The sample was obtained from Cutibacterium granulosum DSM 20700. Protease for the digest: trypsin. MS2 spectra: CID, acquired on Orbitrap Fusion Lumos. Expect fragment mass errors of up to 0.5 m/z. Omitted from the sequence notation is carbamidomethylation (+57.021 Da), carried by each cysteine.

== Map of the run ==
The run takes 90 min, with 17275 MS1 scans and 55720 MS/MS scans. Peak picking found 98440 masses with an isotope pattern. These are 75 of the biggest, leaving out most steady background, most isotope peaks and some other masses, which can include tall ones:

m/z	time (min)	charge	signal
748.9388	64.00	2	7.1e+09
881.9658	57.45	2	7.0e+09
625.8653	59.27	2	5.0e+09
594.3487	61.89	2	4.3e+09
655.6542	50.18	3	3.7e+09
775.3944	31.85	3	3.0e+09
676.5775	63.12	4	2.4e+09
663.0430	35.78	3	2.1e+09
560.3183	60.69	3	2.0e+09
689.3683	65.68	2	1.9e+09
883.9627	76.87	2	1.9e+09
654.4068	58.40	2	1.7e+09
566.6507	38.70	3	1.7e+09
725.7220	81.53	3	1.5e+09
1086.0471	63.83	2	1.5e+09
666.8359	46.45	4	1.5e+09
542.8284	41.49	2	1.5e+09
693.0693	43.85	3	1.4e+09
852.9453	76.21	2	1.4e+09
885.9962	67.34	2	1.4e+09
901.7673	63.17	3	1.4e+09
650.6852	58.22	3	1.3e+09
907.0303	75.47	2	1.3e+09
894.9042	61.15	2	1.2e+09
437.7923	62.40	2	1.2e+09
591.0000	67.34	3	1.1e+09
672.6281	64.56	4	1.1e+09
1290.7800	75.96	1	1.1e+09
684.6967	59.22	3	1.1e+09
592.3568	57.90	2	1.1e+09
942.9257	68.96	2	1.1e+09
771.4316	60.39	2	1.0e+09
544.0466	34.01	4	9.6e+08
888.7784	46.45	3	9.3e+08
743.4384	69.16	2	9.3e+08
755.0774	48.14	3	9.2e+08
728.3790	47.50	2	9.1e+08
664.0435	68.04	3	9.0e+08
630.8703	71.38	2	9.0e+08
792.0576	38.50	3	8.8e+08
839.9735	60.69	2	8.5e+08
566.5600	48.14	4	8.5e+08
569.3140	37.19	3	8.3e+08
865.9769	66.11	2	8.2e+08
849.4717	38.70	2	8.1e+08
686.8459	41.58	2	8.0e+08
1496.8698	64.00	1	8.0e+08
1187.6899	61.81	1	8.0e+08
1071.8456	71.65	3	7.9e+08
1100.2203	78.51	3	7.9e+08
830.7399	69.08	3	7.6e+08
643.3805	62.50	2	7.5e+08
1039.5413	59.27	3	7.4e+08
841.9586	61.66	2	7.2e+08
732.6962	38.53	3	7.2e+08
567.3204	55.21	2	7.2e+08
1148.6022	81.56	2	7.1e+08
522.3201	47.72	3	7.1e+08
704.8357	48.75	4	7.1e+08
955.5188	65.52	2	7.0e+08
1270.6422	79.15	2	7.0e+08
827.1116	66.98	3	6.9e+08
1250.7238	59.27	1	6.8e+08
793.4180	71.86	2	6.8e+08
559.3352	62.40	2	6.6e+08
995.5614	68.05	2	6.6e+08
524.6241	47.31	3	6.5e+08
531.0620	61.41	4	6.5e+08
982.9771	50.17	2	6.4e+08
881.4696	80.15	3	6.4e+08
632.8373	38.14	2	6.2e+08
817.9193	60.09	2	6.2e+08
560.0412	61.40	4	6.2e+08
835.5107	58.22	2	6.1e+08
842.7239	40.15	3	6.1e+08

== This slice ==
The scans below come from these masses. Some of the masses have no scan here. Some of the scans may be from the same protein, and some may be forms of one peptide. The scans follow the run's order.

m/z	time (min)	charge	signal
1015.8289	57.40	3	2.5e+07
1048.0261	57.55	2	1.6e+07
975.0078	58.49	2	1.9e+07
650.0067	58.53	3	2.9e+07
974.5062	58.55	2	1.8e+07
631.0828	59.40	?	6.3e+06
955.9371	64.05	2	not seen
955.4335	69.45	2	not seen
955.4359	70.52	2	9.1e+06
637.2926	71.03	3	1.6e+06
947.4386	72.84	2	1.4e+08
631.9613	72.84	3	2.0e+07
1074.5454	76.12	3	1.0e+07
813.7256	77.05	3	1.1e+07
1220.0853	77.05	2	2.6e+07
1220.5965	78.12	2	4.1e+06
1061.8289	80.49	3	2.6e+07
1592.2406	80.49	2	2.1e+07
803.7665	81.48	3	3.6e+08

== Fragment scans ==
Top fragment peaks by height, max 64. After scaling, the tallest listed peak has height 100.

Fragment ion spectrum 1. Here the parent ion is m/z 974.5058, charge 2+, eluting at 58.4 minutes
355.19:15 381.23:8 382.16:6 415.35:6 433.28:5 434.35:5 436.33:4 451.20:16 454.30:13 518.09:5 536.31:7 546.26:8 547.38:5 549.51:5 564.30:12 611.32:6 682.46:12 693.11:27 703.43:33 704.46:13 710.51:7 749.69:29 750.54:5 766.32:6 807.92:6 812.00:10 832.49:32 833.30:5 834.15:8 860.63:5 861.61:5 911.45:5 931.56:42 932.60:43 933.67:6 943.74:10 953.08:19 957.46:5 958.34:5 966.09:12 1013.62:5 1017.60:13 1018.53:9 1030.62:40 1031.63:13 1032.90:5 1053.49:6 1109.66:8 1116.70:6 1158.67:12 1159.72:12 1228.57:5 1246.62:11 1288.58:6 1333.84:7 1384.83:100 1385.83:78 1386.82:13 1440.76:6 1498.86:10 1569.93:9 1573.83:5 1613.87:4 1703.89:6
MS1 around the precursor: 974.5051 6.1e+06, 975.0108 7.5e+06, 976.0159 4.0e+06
ID: TSFDLPEKVVESQIEAR
Certainty: secure, 99%
From: Trigger factor (tig, U1FFQ4)
Marked peaks: {"b4-H2O": 433.28, "b4": 451.20, "a5": 536.31, "b5-H2O": 546.26, "b5": 564.30, "y12^2": 693.11, "y6": 703.43, "y6 13C": 704.46, "y13^2": 749.69, "y7": 832.49, "y7 13C": 833.30, "y8": 931.56, "y9-NH3": 1013.62, "b9": 1017.60, "b9 13C": 1018.53, "y9": 1030.62, "y9 13C": 1031.63, "b10": 1116.70, "y10": 1158.67, "y12": 1384.83, "y12 13C": 1385.83, "b14": 1573.83}

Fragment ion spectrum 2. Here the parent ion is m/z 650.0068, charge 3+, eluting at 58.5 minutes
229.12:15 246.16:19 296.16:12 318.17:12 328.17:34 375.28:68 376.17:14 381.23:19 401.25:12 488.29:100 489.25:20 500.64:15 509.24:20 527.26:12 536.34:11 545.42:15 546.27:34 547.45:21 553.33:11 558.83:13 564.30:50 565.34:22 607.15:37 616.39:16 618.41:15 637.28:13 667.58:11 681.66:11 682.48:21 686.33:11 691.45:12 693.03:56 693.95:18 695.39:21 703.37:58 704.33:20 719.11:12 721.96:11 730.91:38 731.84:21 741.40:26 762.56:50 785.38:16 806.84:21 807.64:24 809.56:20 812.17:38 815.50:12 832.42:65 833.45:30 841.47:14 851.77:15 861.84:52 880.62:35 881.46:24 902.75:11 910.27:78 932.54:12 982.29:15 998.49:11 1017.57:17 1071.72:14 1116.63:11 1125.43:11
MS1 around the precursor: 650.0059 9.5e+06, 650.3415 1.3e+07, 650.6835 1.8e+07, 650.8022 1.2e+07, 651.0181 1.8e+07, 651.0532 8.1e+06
The same neutral mass as scan 1, at another charge and at about the same time. Shared peaks include that scan's b5, b9, b10, y6, y7 and y12^2.
ID: TSFDLPEKVVESQIEAR
Certainty: secure, 99%
From: Trigger factor (tig, U1FFQ4)
Marked peaks: {"y2-NH3": 229.12, "y2": 246.16, "b3-H2O": 318.17, "y3": 375.28, "y3 13C": 376.17, "y4": 488.29, "y4 13C": 489.25, "b9^2": 509.24, "b5-H2O": 546.27, "b10^2": 558.83, "b5": 564.30, "b5 13C": 565.34, "y5": 616.39, "y6-NH3": 686.33, "y12^2": 693.03, "y6": 703.37, "y6 13C": 704.33, "b13-H2O^2": 721.96, "b13^2": 730.91, "y14^2": 806.84, "y7": 832.42, "y7 13C": 833.45, "y15^2": 880.62, "b9": 1017.57, "b10": 1116.63}

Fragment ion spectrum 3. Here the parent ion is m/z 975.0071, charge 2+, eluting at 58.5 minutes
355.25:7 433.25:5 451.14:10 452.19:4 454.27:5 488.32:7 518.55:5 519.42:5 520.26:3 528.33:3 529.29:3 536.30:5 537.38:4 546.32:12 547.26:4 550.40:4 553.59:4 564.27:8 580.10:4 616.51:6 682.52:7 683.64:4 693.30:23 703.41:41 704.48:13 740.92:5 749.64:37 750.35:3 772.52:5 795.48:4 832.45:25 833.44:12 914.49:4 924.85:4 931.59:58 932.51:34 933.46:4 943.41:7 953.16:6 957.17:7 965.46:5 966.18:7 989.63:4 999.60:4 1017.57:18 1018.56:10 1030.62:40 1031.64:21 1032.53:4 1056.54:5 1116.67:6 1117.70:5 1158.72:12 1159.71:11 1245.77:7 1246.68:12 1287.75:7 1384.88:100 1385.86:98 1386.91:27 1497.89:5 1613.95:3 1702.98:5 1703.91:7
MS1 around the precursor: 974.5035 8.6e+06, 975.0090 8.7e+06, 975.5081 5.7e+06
ID: TSFDLPEKVVESQIEAR as its M+1 isotope
Certainty: secure, 99%
From: Trigger factor (tig, U1FFQ4)
Marked peaks: {"b4-H2O": 433.25, "b4": 451.14, "y4": 488.32, "a5": 536.30, "b5-H2O": 546.32, "b5": 564.27, "y10^2": 580.10, "y5": 616.51, "y12^2": 693.30, "y6": 703.41, "y6 13C": 704.48, "y13^2": 749.64, "b7-H2O": 772.52, "y7": 832.45, "y7 13C": 833.44, "y8-NH3": 914.49, "y8": 931.59, "y8 13C": 932.51, "a9": 989.63, "b9-H2O": 999.60, "b9": 1017.57, "b9 13C": 1018.56, "y9": 1030.62, "y9 13C": 1031.64, "b10": 1116.67, "b10 13C": 1117.70, "y10": 1158.72, "b11": 1245.77, "y11": 1287.75, "y12": 1384.88, "y12 13C": 1385.86, "y13": 1497.89, "b15": 1702.98}

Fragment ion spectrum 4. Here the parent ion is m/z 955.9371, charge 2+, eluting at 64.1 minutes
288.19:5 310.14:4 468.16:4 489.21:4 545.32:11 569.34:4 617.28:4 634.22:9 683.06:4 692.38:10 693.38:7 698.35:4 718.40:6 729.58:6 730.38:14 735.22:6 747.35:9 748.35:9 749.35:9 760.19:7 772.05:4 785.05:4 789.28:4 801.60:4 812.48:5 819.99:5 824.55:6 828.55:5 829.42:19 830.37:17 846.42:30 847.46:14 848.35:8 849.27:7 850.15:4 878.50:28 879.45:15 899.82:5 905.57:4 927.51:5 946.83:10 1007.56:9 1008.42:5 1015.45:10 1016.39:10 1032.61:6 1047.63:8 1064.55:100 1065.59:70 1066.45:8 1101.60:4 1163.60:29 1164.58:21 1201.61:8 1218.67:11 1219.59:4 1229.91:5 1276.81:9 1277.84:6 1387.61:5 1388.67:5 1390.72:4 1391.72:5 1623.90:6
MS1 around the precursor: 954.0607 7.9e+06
ID: MMEQNLVGEWM[Oxidation]QEIR as its M+1 isotope
Certainty: secure, 99%
From: Trigger factor (tig, U1FFQ4)
Marked peaks: {"y2": 288.19, "y4": 545.32, "b5-NH3": 617.28, "b5": 634.22, "y5": 692.38, "b6-NH3": 730.38, "b6": 747.35, "y13^2": 824.55, "b7-H2O": 828.55, "b7-NH3": 829.42, "b7": 846.42, "b7 13C": 847.46, "y6": 878.50, "y6 13C": 879.45, "y7": 1007.56, "y7 13C": 1008.42, "b9-NH3": 1015.45, "b9": 1032.61, "y8": 1064.55, "y8 13C": 1065.59, "y9": 1163.60, "y9 13C": 1164.58, "b10-NH3": 1201.61, "b10": 1218.67, "b10 13C": 1219.59, "y10": 1276.81, "y10 13C": 1277.84, "y11": 1390.72}

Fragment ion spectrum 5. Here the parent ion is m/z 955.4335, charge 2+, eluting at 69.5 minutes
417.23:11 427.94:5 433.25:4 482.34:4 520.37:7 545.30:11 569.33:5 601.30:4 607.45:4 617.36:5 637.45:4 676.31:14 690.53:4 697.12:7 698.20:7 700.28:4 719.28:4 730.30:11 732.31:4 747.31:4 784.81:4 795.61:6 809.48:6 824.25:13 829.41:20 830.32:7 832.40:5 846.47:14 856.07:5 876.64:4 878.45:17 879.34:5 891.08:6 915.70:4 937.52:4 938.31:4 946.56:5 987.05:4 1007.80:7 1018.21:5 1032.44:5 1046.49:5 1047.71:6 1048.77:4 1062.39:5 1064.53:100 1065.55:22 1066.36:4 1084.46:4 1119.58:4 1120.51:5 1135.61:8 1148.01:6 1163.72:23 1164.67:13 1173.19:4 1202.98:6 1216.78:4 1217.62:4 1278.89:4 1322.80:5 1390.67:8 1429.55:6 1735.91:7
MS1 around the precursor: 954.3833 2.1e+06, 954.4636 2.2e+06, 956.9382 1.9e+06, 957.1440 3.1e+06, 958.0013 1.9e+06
ID: MMEQNLVGEWM[Oxidation]QEIR
Certainty: probable, 90%
Other possibilities: MMEQNLVGEW[Oxidation]MQEIR [outside chance, 5%]
Same sequence; the site is what is uncertain.
From: Trigger factor (tig, U1FFQ4)
Marked peaks under the best match: {"y3": 417.23, "b4": 520.37, "y4": 545.30, "b5-NH3": 617.36, "a6": 719.28, "b6-NH3": 730.30, "b6": 747.31, "y13^2": 824.25, "b7-NH3": 829.41, "b7-NH3 13C": 830.32, "b7": 846.47, "y6": 878.45, "y6 13C": 879.34, "p-H2O^2": 946.56, "b9": 1032.44, "y8-H2O": 1046.49, "y8": 1064.53, "y8 13C": 1065.55, "y9": 1163.72, "y9 13C": 1164.67, "y11": 1390.67, "b14": 1735.91}

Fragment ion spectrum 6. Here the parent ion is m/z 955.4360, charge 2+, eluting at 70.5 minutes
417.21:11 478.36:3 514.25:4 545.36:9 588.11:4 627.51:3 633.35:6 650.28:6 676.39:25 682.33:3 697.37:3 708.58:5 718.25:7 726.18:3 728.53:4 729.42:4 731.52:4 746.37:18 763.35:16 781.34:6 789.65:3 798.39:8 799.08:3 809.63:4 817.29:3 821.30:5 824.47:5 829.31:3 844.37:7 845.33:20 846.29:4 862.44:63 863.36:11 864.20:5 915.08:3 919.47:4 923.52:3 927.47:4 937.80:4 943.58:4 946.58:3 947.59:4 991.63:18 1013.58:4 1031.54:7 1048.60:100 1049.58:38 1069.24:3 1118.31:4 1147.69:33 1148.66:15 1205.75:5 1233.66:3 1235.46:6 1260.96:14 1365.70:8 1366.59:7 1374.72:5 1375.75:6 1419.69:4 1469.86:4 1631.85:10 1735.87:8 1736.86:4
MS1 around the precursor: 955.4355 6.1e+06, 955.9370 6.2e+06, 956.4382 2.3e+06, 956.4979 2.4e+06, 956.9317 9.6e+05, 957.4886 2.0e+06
The same precursor as scan 5. A modification may sit on another residue here, which would move the fragments between the two sites. Recurring here: that scan's b14, y3 and y4.
ID: MM[Oxidation]EQNLVGEWMQEIR
Certainty: uncertain, 55%
Other possibilities: M[Oxidation]MEQNLVGEWMQEIR [uncertain, 45%]
Same sequence; the site is what is uncertain.
From: Trigger factor (tig, U1FFQ4)
Marked peaks under the best match: {"y3": 417.21, "y4": 545.36, "b5-NH3": 633.35, "b5": 650.28, "y5": 676.39, "b6-NH3": 746.37, "b6": 763.35, "b7-NH3 or y6-NH3": 845.33, "y6 or b7": 862.44, "b8": 919.47, "p-H2O^2": 946.58, "y7": 991.63, "y8": 1048.60, "y8 13C": 1049.58, "y9": 1147.69, "y9 13C": 1148.66, "y10": 1260.96, "b11": 1365.70, "b11 13C": 1366.59, "y11": 1374.72, "y11 13C": 1375.75, "y13": 1631.85, "b14": 1735.87, "b14 13C": 1736.86}

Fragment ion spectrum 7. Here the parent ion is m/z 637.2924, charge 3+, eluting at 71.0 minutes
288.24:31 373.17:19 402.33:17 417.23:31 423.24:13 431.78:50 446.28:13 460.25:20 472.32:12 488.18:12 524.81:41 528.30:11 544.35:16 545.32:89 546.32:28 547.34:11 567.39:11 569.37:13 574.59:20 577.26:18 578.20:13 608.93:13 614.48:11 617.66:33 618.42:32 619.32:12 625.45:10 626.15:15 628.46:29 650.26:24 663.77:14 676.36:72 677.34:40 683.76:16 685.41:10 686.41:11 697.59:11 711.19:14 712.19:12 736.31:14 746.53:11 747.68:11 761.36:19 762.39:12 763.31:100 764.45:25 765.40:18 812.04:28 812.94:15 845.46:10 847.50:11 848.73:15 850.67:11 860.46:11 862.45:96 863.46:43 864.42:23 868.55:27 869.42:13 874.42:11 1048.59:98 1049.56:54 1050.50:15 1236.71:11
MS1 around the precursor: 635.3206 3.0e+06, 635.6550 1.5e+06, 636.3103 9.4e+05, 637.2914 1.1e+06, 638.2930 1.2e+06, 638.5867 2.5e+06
ID: M[Oxidation]MEQNLVGEWMQEIR
Certainty: uncertain, 55%
Other possibilities: MM[Oxidation]EQNLVGEWMQEIR [uncertain, 40%]
Same sequence; the site is what is uncertain.
From: Trigger factor (tig, U1FFQ4)
Marked peaks under the best match: {"y2": 288.24, "y3": 417.23, "b7^2": 431.78, "b8^2": 460.25, "y8^2 or b9^2": 524.81, "y4-NH3": 528.30, "y4": 545.32, "y4 13C": 546.32, "y9^2": 574.59, "b10-H2O^2": 608.93, "b10^2": 617.66, "b5": 650.26, "y5": 676.36, "y5 13C": 677.34, "b12^2": 747.68, "b6": 763.31, "b6 13C": 764.45, "b13^2": 812.04, "y6-NH3": 845.46, "y6 or b7": 862.45, "b14^2": 868.55, "y8": 1048.59, "y8 13C": 1049.56}

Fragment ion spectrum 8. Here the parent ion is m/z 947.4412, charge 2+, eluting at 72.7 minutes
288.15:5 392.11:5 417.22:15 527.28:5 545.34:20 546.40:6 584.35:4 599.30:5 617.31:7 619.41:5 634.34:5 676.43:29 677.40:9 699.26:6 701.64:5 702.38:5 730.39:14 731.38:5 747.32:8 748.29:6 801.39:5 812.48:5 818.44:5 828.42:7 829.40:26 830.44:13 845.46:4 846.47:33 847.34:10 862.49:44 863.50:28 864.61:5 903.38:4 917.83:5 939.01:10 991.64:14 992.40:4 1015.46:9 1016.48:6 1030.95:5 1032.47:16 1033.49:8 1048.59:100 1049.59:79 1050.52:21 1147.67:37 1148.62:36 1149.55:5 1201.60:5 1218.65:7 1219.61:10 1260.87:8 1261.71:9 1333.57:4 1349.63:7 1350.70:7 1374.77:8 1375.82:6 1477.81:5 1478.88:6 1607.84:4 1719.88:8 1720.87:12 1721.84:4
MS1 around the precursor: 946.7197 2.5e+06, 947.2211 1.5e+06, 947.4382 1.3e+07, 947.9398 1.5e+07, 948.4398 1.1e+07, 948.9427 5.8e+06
Against scan 5, the neutral mass is about 15.98 Da lighter. The peaks in common include scan 5's b6, b7, b9, y3 and y4. Moved by the same mass: scan 5's b14 to 1719.88, y6 to 862.49, y8 to 1048.59, y9 to 1147.67, y11 to 1374.77.
ID: MMEQNLVGEWMQEIR
Certainty: secure, 99%
From: Trigger factor (tig, U1FFQ4)
Marked peaks: {"y2": 288.15, "b3": 392.11, "y3": 417.22, "y4-H2O": 527.28, "y4": 545.34, "y4 13C": 546.40, "b5-NH3": 617.31, "b5": 634.34, "y5": 676.43, "y5 13C": 677.40, "b6-NH3": 730.39, "b6-NH3 13C": 731.38, "b6": 747.32, "a7": 818.44, "b7-H2O": 828.42, "b7-NH3": 829.40, "b7-NH3 13C": 830.44, "y6-NH3": 845.46, "b7": 846.47, "b7 13C": 847.34, "y6": 862.49, "y6 13C": 863.50, "b8": 903.38, "y7": 991.64, "b9-NH3": 1015.46, "b9-NH3 13C": 1016.48, "b9": 1032.47, "b9 13C": 1033.49, "y8": 1048.59, "y8 13C": 1049.59, "y9": 1147.67, "b10-NH3": 1201.60, "b10": 1218.65, "b11": 1349.63, "b11 13C": 1350.70, "y11": 1374.77, "y11 13C": 1375.82, "b12": 1477.81, "b14": 1719.88}

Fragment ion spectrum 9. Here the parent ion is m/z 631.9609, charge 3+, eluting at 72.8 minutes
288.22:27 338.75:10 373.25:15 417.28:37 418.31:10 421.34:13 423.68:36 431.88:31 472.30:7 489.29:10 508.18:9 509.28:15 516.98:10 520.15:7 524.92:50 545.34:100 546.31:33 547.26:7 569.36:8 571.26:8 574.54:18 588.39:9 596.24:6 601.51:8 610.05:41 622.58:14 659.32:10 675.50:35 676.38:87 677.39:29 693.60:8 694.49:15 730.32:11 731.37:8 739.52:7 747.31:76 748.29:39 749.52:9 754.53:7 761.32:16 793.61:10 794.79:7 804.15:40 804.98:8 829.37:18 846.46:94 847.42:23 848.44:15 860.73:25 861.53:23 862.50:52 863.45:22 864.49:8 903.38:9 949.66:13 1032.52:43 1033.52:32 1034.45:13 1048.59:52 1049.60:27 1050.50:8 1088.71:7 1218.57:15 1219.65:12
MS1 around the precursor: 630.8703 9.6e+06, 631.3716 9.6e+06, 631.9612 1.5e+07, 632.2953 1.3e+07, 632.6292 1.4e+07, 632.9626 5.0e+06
The same neutral mass as scan 8, in a different charge state and at about the same time. Shared peaks include that scan's b9, b10, y2, y3, y4, y5, y6 and y8.
ID: MMEQNLVGEWMQEIR
Certainty: secure, 99%
From: Trigger factor (tig, U1FFQ4)
Marked peaks: {"y2": 288.22, "y5^2": 338.75, "y3": 417.28, "y3 13C": 418.31, "b7^2": 423.68, "y6^2": 431.88, "b9^2": 516.98, "b4": 520.15, "y8^2": 524.92, "y4": 545.34, "y4 13C": 546.31, "y9^2": 574.54, "b10^2": 610.05, "y5-NH3": 659.32, "b11^2": 675.50, "y5": 676.38, "y5 13C": 677.39, "b6-NH3 or b12-H2O^2": 730.32, "b12^2": 739.52, "b6": 747.31, "b6 13C": 748.29, "b13^2": 804.15, "b7-NH3": 829.37, "b7": 846.46, "b7 13C": 847.42, "b14^2": 860.73, "y6": 862.50, "y6 13C": 863.45, "b8": 903.38, "b9": 1032.52, "b9 13C": 1033.52, "y8": 1048.59, "y8 13C": 1049.60, "b10": 1218.57, "b10 13C": 1219.65}

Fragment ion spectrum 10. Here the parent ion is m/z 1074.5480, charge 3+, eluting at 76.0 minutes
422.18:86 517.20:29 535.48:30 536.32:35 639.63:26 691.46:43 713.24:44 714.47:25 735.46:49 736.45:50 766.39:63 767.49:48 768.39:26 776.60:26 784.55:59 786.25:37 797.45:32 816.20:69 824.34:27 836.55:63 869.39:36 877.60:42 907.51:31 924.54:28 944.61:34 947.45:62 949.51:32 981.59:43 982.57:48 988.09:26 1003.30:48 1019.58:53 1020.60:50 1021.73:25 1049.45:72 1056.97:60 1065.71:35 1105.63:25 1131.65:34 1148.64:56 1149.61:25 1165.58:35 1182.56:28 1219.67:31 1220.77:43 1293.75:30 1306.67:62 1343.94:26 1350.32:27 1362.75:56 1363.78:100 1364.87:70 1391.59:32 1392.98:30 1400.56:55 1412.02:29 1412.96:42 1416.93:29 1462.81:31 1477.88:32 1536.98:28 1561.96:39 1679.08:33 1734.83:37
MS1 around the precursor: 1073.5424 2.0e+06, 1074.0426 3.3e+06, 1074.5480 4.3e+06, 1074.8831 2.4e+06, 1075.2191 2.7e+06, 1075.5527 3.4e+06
ID: AQLILDKAAEDGEFEIEQDDLTQLLFQK as its M+1 isotope
Certainty: probable, 85%
From: Trigger factor (tig, U1FFQ4)
Marked peaks: {"y3": 422.18, "y4-H2O": 517.20, "y4": 535.48, "y6": 776.60, "b15^2": 816.20, "y7": 877.60, "b9": 924.54, "y9": 1105.63, "y10": 1220.77, "b24^2": 1343.94, "b25^2": 1400.56, "y12": 1477.88}

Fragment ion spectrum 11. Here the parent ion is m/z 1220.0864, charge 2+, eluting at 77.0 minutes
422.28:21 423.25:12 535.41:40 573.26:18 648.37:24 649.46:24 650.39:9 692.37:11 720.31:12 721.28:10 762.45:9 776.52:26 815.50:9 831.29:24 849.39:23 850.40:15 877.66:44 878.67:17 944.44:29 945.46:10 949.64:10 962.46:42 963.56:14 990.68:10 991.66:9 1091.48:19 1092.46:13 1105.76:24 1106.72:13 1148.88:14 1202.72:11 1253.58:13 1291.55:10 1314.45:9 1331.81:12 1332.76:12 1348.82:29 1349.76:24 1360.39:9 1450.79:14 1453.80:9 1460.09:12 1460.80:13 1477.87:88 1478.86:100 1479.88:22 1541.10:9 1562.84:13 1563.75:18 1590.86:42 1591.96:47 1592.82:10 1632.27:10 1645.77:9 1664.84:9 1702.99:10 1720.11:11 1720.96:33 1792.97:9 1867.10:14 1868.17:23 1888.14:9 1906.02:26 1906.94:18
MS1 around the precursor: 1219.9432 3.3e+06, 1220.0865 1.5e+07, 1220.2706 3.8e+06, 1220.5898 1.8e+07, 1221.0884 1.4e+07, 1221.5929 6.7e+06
ID: AAEDGEFEIEQDDLTQLLFQK
Certainty: secure, 99%
From: Trigger factor (tig, U1FFQ4)
Marked peaks: {"y3": 422.28, "y4": 535.41, "b6": 573.26, "y5": 648.37, "a7": 692.37, "b7": 720.31, "y6": 776.52, "b8-H2O": 831.29, "b8": 849.39, "b8 13C": 850.40, "y7": 877.66, "y7 13C": 878.67, "b9-H2O": 944.44, "b9-H2O 13C": 945.46, "b9": 962.46, "b9 13C": 963.56, "y8": 990.68, "b10": 1091.48, "b10 13C": 1092.46, "y9": 1105.76, "y9 13C": 1106.72, "y10-H2O": 1202.72, "y11": 1348.82, "y11 13C": 1349.76, "y12-NH3": 1460.80, "y12": 1477.87, "y12 13C": 1478.86, "b14": 1562.84, "y13": 1590.86, "y13 13C": 1591.96, "b15-H2O": 1645.77, "y15": 1867.10}

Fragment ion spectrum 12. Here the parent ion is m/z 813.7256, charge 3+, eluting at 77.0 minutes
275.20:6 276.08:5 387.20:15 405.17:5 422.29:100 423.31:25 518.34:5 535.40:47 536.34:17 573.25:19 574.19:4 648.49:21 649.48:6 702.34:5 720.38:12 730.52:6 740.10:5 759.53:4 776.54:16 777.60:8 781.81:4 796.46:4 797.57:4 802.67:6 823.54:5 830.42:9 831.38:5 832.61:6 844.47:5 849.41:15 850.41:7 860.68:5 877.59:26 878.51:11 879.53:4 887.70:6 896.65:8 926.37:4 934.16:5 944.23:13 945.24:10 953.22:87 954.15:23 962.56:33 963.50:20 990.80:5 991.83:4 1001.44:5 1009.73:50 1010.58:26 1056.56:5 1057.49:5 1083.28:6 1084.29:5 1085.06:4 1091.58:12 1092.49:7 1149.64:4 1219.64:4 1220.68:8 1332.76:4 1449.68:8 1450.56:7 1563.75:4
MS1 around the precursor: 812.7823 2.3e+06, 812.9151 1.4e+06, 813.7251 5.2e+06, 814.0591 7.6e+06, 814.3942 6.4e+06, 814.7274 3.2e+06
Same neutral mass as scan 11, in a different charge state and at about the same time. The peaks in common include that scan's b9, b10, y3, y4, y5, y6, y7 and y8.
ID: AAEDGEFEIEQDDLTQLLFQK
Certainty: secure, 99%
From: Trigger factor (tig, U1FFQ4)
Marked peaks: {"y2": 275.20, "b4": 387.20, "y3": 422.29, "y3 13C": 423.31, "y4-NH3": 518.34, "y4": 535.40, "y4 13C": 536.34, "b6": 573.25, "b6 13C": 574.19, "y5": 648.49, "y5 13C": 649.48, "b7-H2O": 702.34, "b7": 720.38, "y12-H2O^2": 730.52, "y6-NH3": 759.53, "y6": 776.54, "y6 13C": 777.60, "b14^2": 781.81, "b15-H2O^2": 823.54, "b15^2": 832.61, "b8": 849.41, "b8 13C": 850.41, "y7": 877.59, "y7 13C": 878.51, "b16^2": 896.65, "y15^2": 934.16, "b17-H2O^2": 944.23, "b17^2": 953.22, "b9": 962.56, "b9 13C": 963.50, "y8": 990.80, "b18^2": 1009.73, "b19^2": 1083.28, "b10": 1091.58, "b10 13C": 1092.49, "b11": 1219.64, "y10": 1220.68, "b13": 1449.68, "b13 13C": 1450.56}

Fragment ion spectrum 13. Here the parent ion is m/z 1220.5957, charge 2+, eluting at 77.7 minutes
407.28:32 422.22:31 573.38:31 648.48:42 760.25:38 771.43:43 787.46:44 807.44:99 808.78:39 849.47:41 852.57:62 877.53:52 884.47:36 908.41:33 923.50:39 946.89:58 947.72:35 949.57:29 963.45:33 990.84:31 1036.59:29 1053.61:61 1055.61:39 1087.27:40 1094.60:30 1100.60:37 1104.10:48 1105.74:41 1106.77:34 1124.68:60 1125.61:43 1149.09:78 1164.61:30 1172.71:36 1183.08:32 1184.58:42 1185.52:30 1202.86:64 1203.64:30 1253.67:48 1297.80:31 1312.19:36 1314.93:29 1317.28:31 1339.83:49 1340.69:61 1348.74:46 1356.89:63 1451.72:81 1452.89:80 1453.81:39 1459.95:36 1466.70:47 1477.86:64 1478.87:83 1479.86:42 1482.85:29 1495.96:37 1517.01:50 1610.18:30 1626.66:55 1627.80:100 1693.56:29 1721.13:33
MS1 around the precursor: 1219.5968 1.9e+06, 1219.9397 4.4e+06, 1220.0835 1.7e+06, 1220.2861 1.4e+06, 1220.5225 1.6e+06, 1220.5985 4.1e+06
ID: AAEDGEFEIEQDDLTQLLFQK as its M+1 isotope
Certainty: probable, 90%
From: Trigger factor (tig, U1FFQ4)
Marked peaks: {"y3": 422.22, "b6": 573.38, "y5": 648.48, "b8": 849.47, "y7": 877.53, "y8": 990.84, "y9": 1105.74, "y9 13C": 1106.77, "y19^2": 1149.09, "y20^2": 1184.58, "y11": 1348.74, "y12": 1477.86}

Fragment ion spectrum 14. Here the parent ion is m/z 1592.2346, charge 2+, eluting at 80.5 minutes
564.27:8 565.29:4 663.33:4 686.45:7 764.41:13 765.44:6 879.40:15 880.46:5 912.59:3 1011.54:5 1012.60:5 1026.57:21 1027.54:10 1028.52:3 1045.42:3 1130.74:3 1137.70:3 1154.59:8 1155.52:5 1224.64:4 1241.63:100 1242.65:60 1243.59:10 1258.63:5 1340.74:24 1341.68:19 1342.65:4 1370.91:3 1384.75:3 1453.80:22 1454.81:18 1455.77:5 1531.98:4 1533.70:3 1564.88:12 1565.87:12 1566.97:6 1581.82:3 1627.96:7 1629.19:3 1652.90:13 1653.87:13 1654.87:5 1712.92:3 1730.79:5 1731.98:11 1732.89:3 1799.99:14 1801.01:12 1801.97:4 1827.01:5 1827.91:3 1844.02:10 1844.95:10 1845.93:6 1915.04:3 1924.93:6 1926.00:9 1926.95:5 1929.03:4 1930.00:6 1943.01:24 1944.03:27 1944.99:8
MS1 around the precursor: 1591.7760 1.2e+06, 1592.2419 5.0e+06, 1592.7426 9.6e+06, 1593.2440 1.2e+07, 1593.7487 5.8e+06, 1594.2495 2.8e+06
ID: VSEQELPEVDEEFAQLVSQFDTVEEMR
Certainty: secure, 99%
From: Trigger factor (tig, U1FFQ4)
Marked peaks: {"y4": 564.27, "y5": 663.33, "b6": 686.45, "y6": 764.41, "y7": 879.40, "y7 13C": 880.46, "b8": 912.59, "b9": 1011.54, "y8": 1026.57, "y8 13C": 1027.54, "y9": 1154.59, "y9 13C": 1155.52, "y10-NH3": 1224.64, "y10": 1241.63, "y10 13C": 1242.65, "y11": 1340.74, "y11 13C": 1341.68, "y23^2": 1370.91, "b12": 1384.75, "y12": 1453.80, "y12 13C": 1454.81, "y13-NH3": 1564.88, "y13-NH3 13C": 1565.87, "y13": 1581.82, "y14": 1652.90, "y14 13C": 1653.87, "b15-H2O": 1712.92, "b15": 1730.79, "y15": 1799.99, "y15 13C": 1801.01, "b16-NH3": 1827.01, "b16-NH3 13C": 1827.91, "b16": 1844.02, "b16 13C": 1844.95, "a17": 1915.04, "b17-H2O": 1924.93, "b17-NH3": 1926.00, "b17-NH3 13C": 1926.95, "y16": 1929.03, "b17": 1943.01, "b17 13C": 1944.03}

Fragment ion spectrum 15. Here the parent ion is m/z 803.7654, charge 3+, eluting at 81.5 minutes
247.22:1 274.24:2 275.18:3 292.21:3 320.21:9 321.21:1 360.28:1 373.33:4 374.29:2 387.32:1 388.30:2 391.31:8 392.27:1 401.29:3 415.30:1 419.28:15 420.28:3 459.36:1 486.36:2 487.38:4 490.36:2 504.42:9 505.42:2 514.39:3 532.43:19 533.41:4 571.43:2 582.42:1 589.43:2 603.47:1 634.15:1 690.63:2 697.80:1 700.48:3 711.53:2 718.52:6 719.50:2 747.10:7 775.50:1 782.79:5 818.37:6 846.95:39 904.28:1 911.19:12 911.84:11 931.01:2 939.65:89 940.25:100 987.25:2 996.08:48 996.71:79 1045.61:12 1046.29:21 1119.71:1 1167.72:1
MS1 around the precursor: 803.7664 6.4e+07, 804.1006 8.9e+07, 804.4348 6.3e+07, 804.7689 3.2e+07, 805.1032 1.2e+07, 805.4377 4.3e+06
ID: none found

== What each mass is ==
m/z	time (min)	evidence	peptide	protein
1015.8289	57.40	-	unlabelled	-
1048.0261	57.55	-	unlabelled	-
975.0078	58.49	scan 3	TSFDLPEKVVESQIEAR as its M+1 isotope	tig
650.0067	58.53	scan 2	TSFDLPEKVVESQIEAR	tig
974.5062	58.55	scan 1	TSFDLPEKVVESQIEAR	tig
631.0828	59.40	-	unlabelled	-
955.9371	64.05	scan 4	MMEQNLVGEWM[Oxidation]QEIR as its M+1 isotope	tig
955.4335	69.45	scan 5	MMEQNLVGEWM[Oxidation]QEIR (site uncertain)	tig
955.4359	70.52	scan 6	MM[Oxidation]EQNLVGEWMQEIR (site uncertain)	tig
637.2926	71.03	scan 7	M[Oxidation]MEQNLVGEWMQEIR (site uncertain)	tig
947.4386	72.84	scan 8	MMEQNLVGEWMQEIR	tig
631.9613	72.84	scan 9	MMEQNLVGEWMQEIR	tig
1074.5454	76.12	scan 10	AQLILDKAAEDGEFEIEQDDLTQLLFQK as its M+1 isotope	tig
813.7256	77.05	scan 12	AAEDGEFEIEQDDLTQLLFQK	tig
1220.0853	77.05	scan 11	AAEDGEFEIEQDDLTQLLFQK	tig
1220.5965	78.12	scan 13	AAEDGEFEIEQDDLTQLLFQK as its M+1 isotope	tig
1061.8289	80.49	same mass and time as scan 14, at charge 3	VSEQELPEVDEEFAQLVSQFDTVEEMR	tig
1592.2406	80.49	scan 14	VSEQELPEVDEEFAQLVSQFDTVEEMR	tig
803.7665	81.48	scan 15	unlabelled	-

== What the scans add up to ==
- Scans 1, 2, 3, 4, 5, 6, 7, 8, 9, 10, 11, 12, 13 and 14: 5 peptides of Trigger factor (tig, U1FFQ4). These scans cover residues 237-263, 294-310, 356-383 and 398-412 of its 520 residues.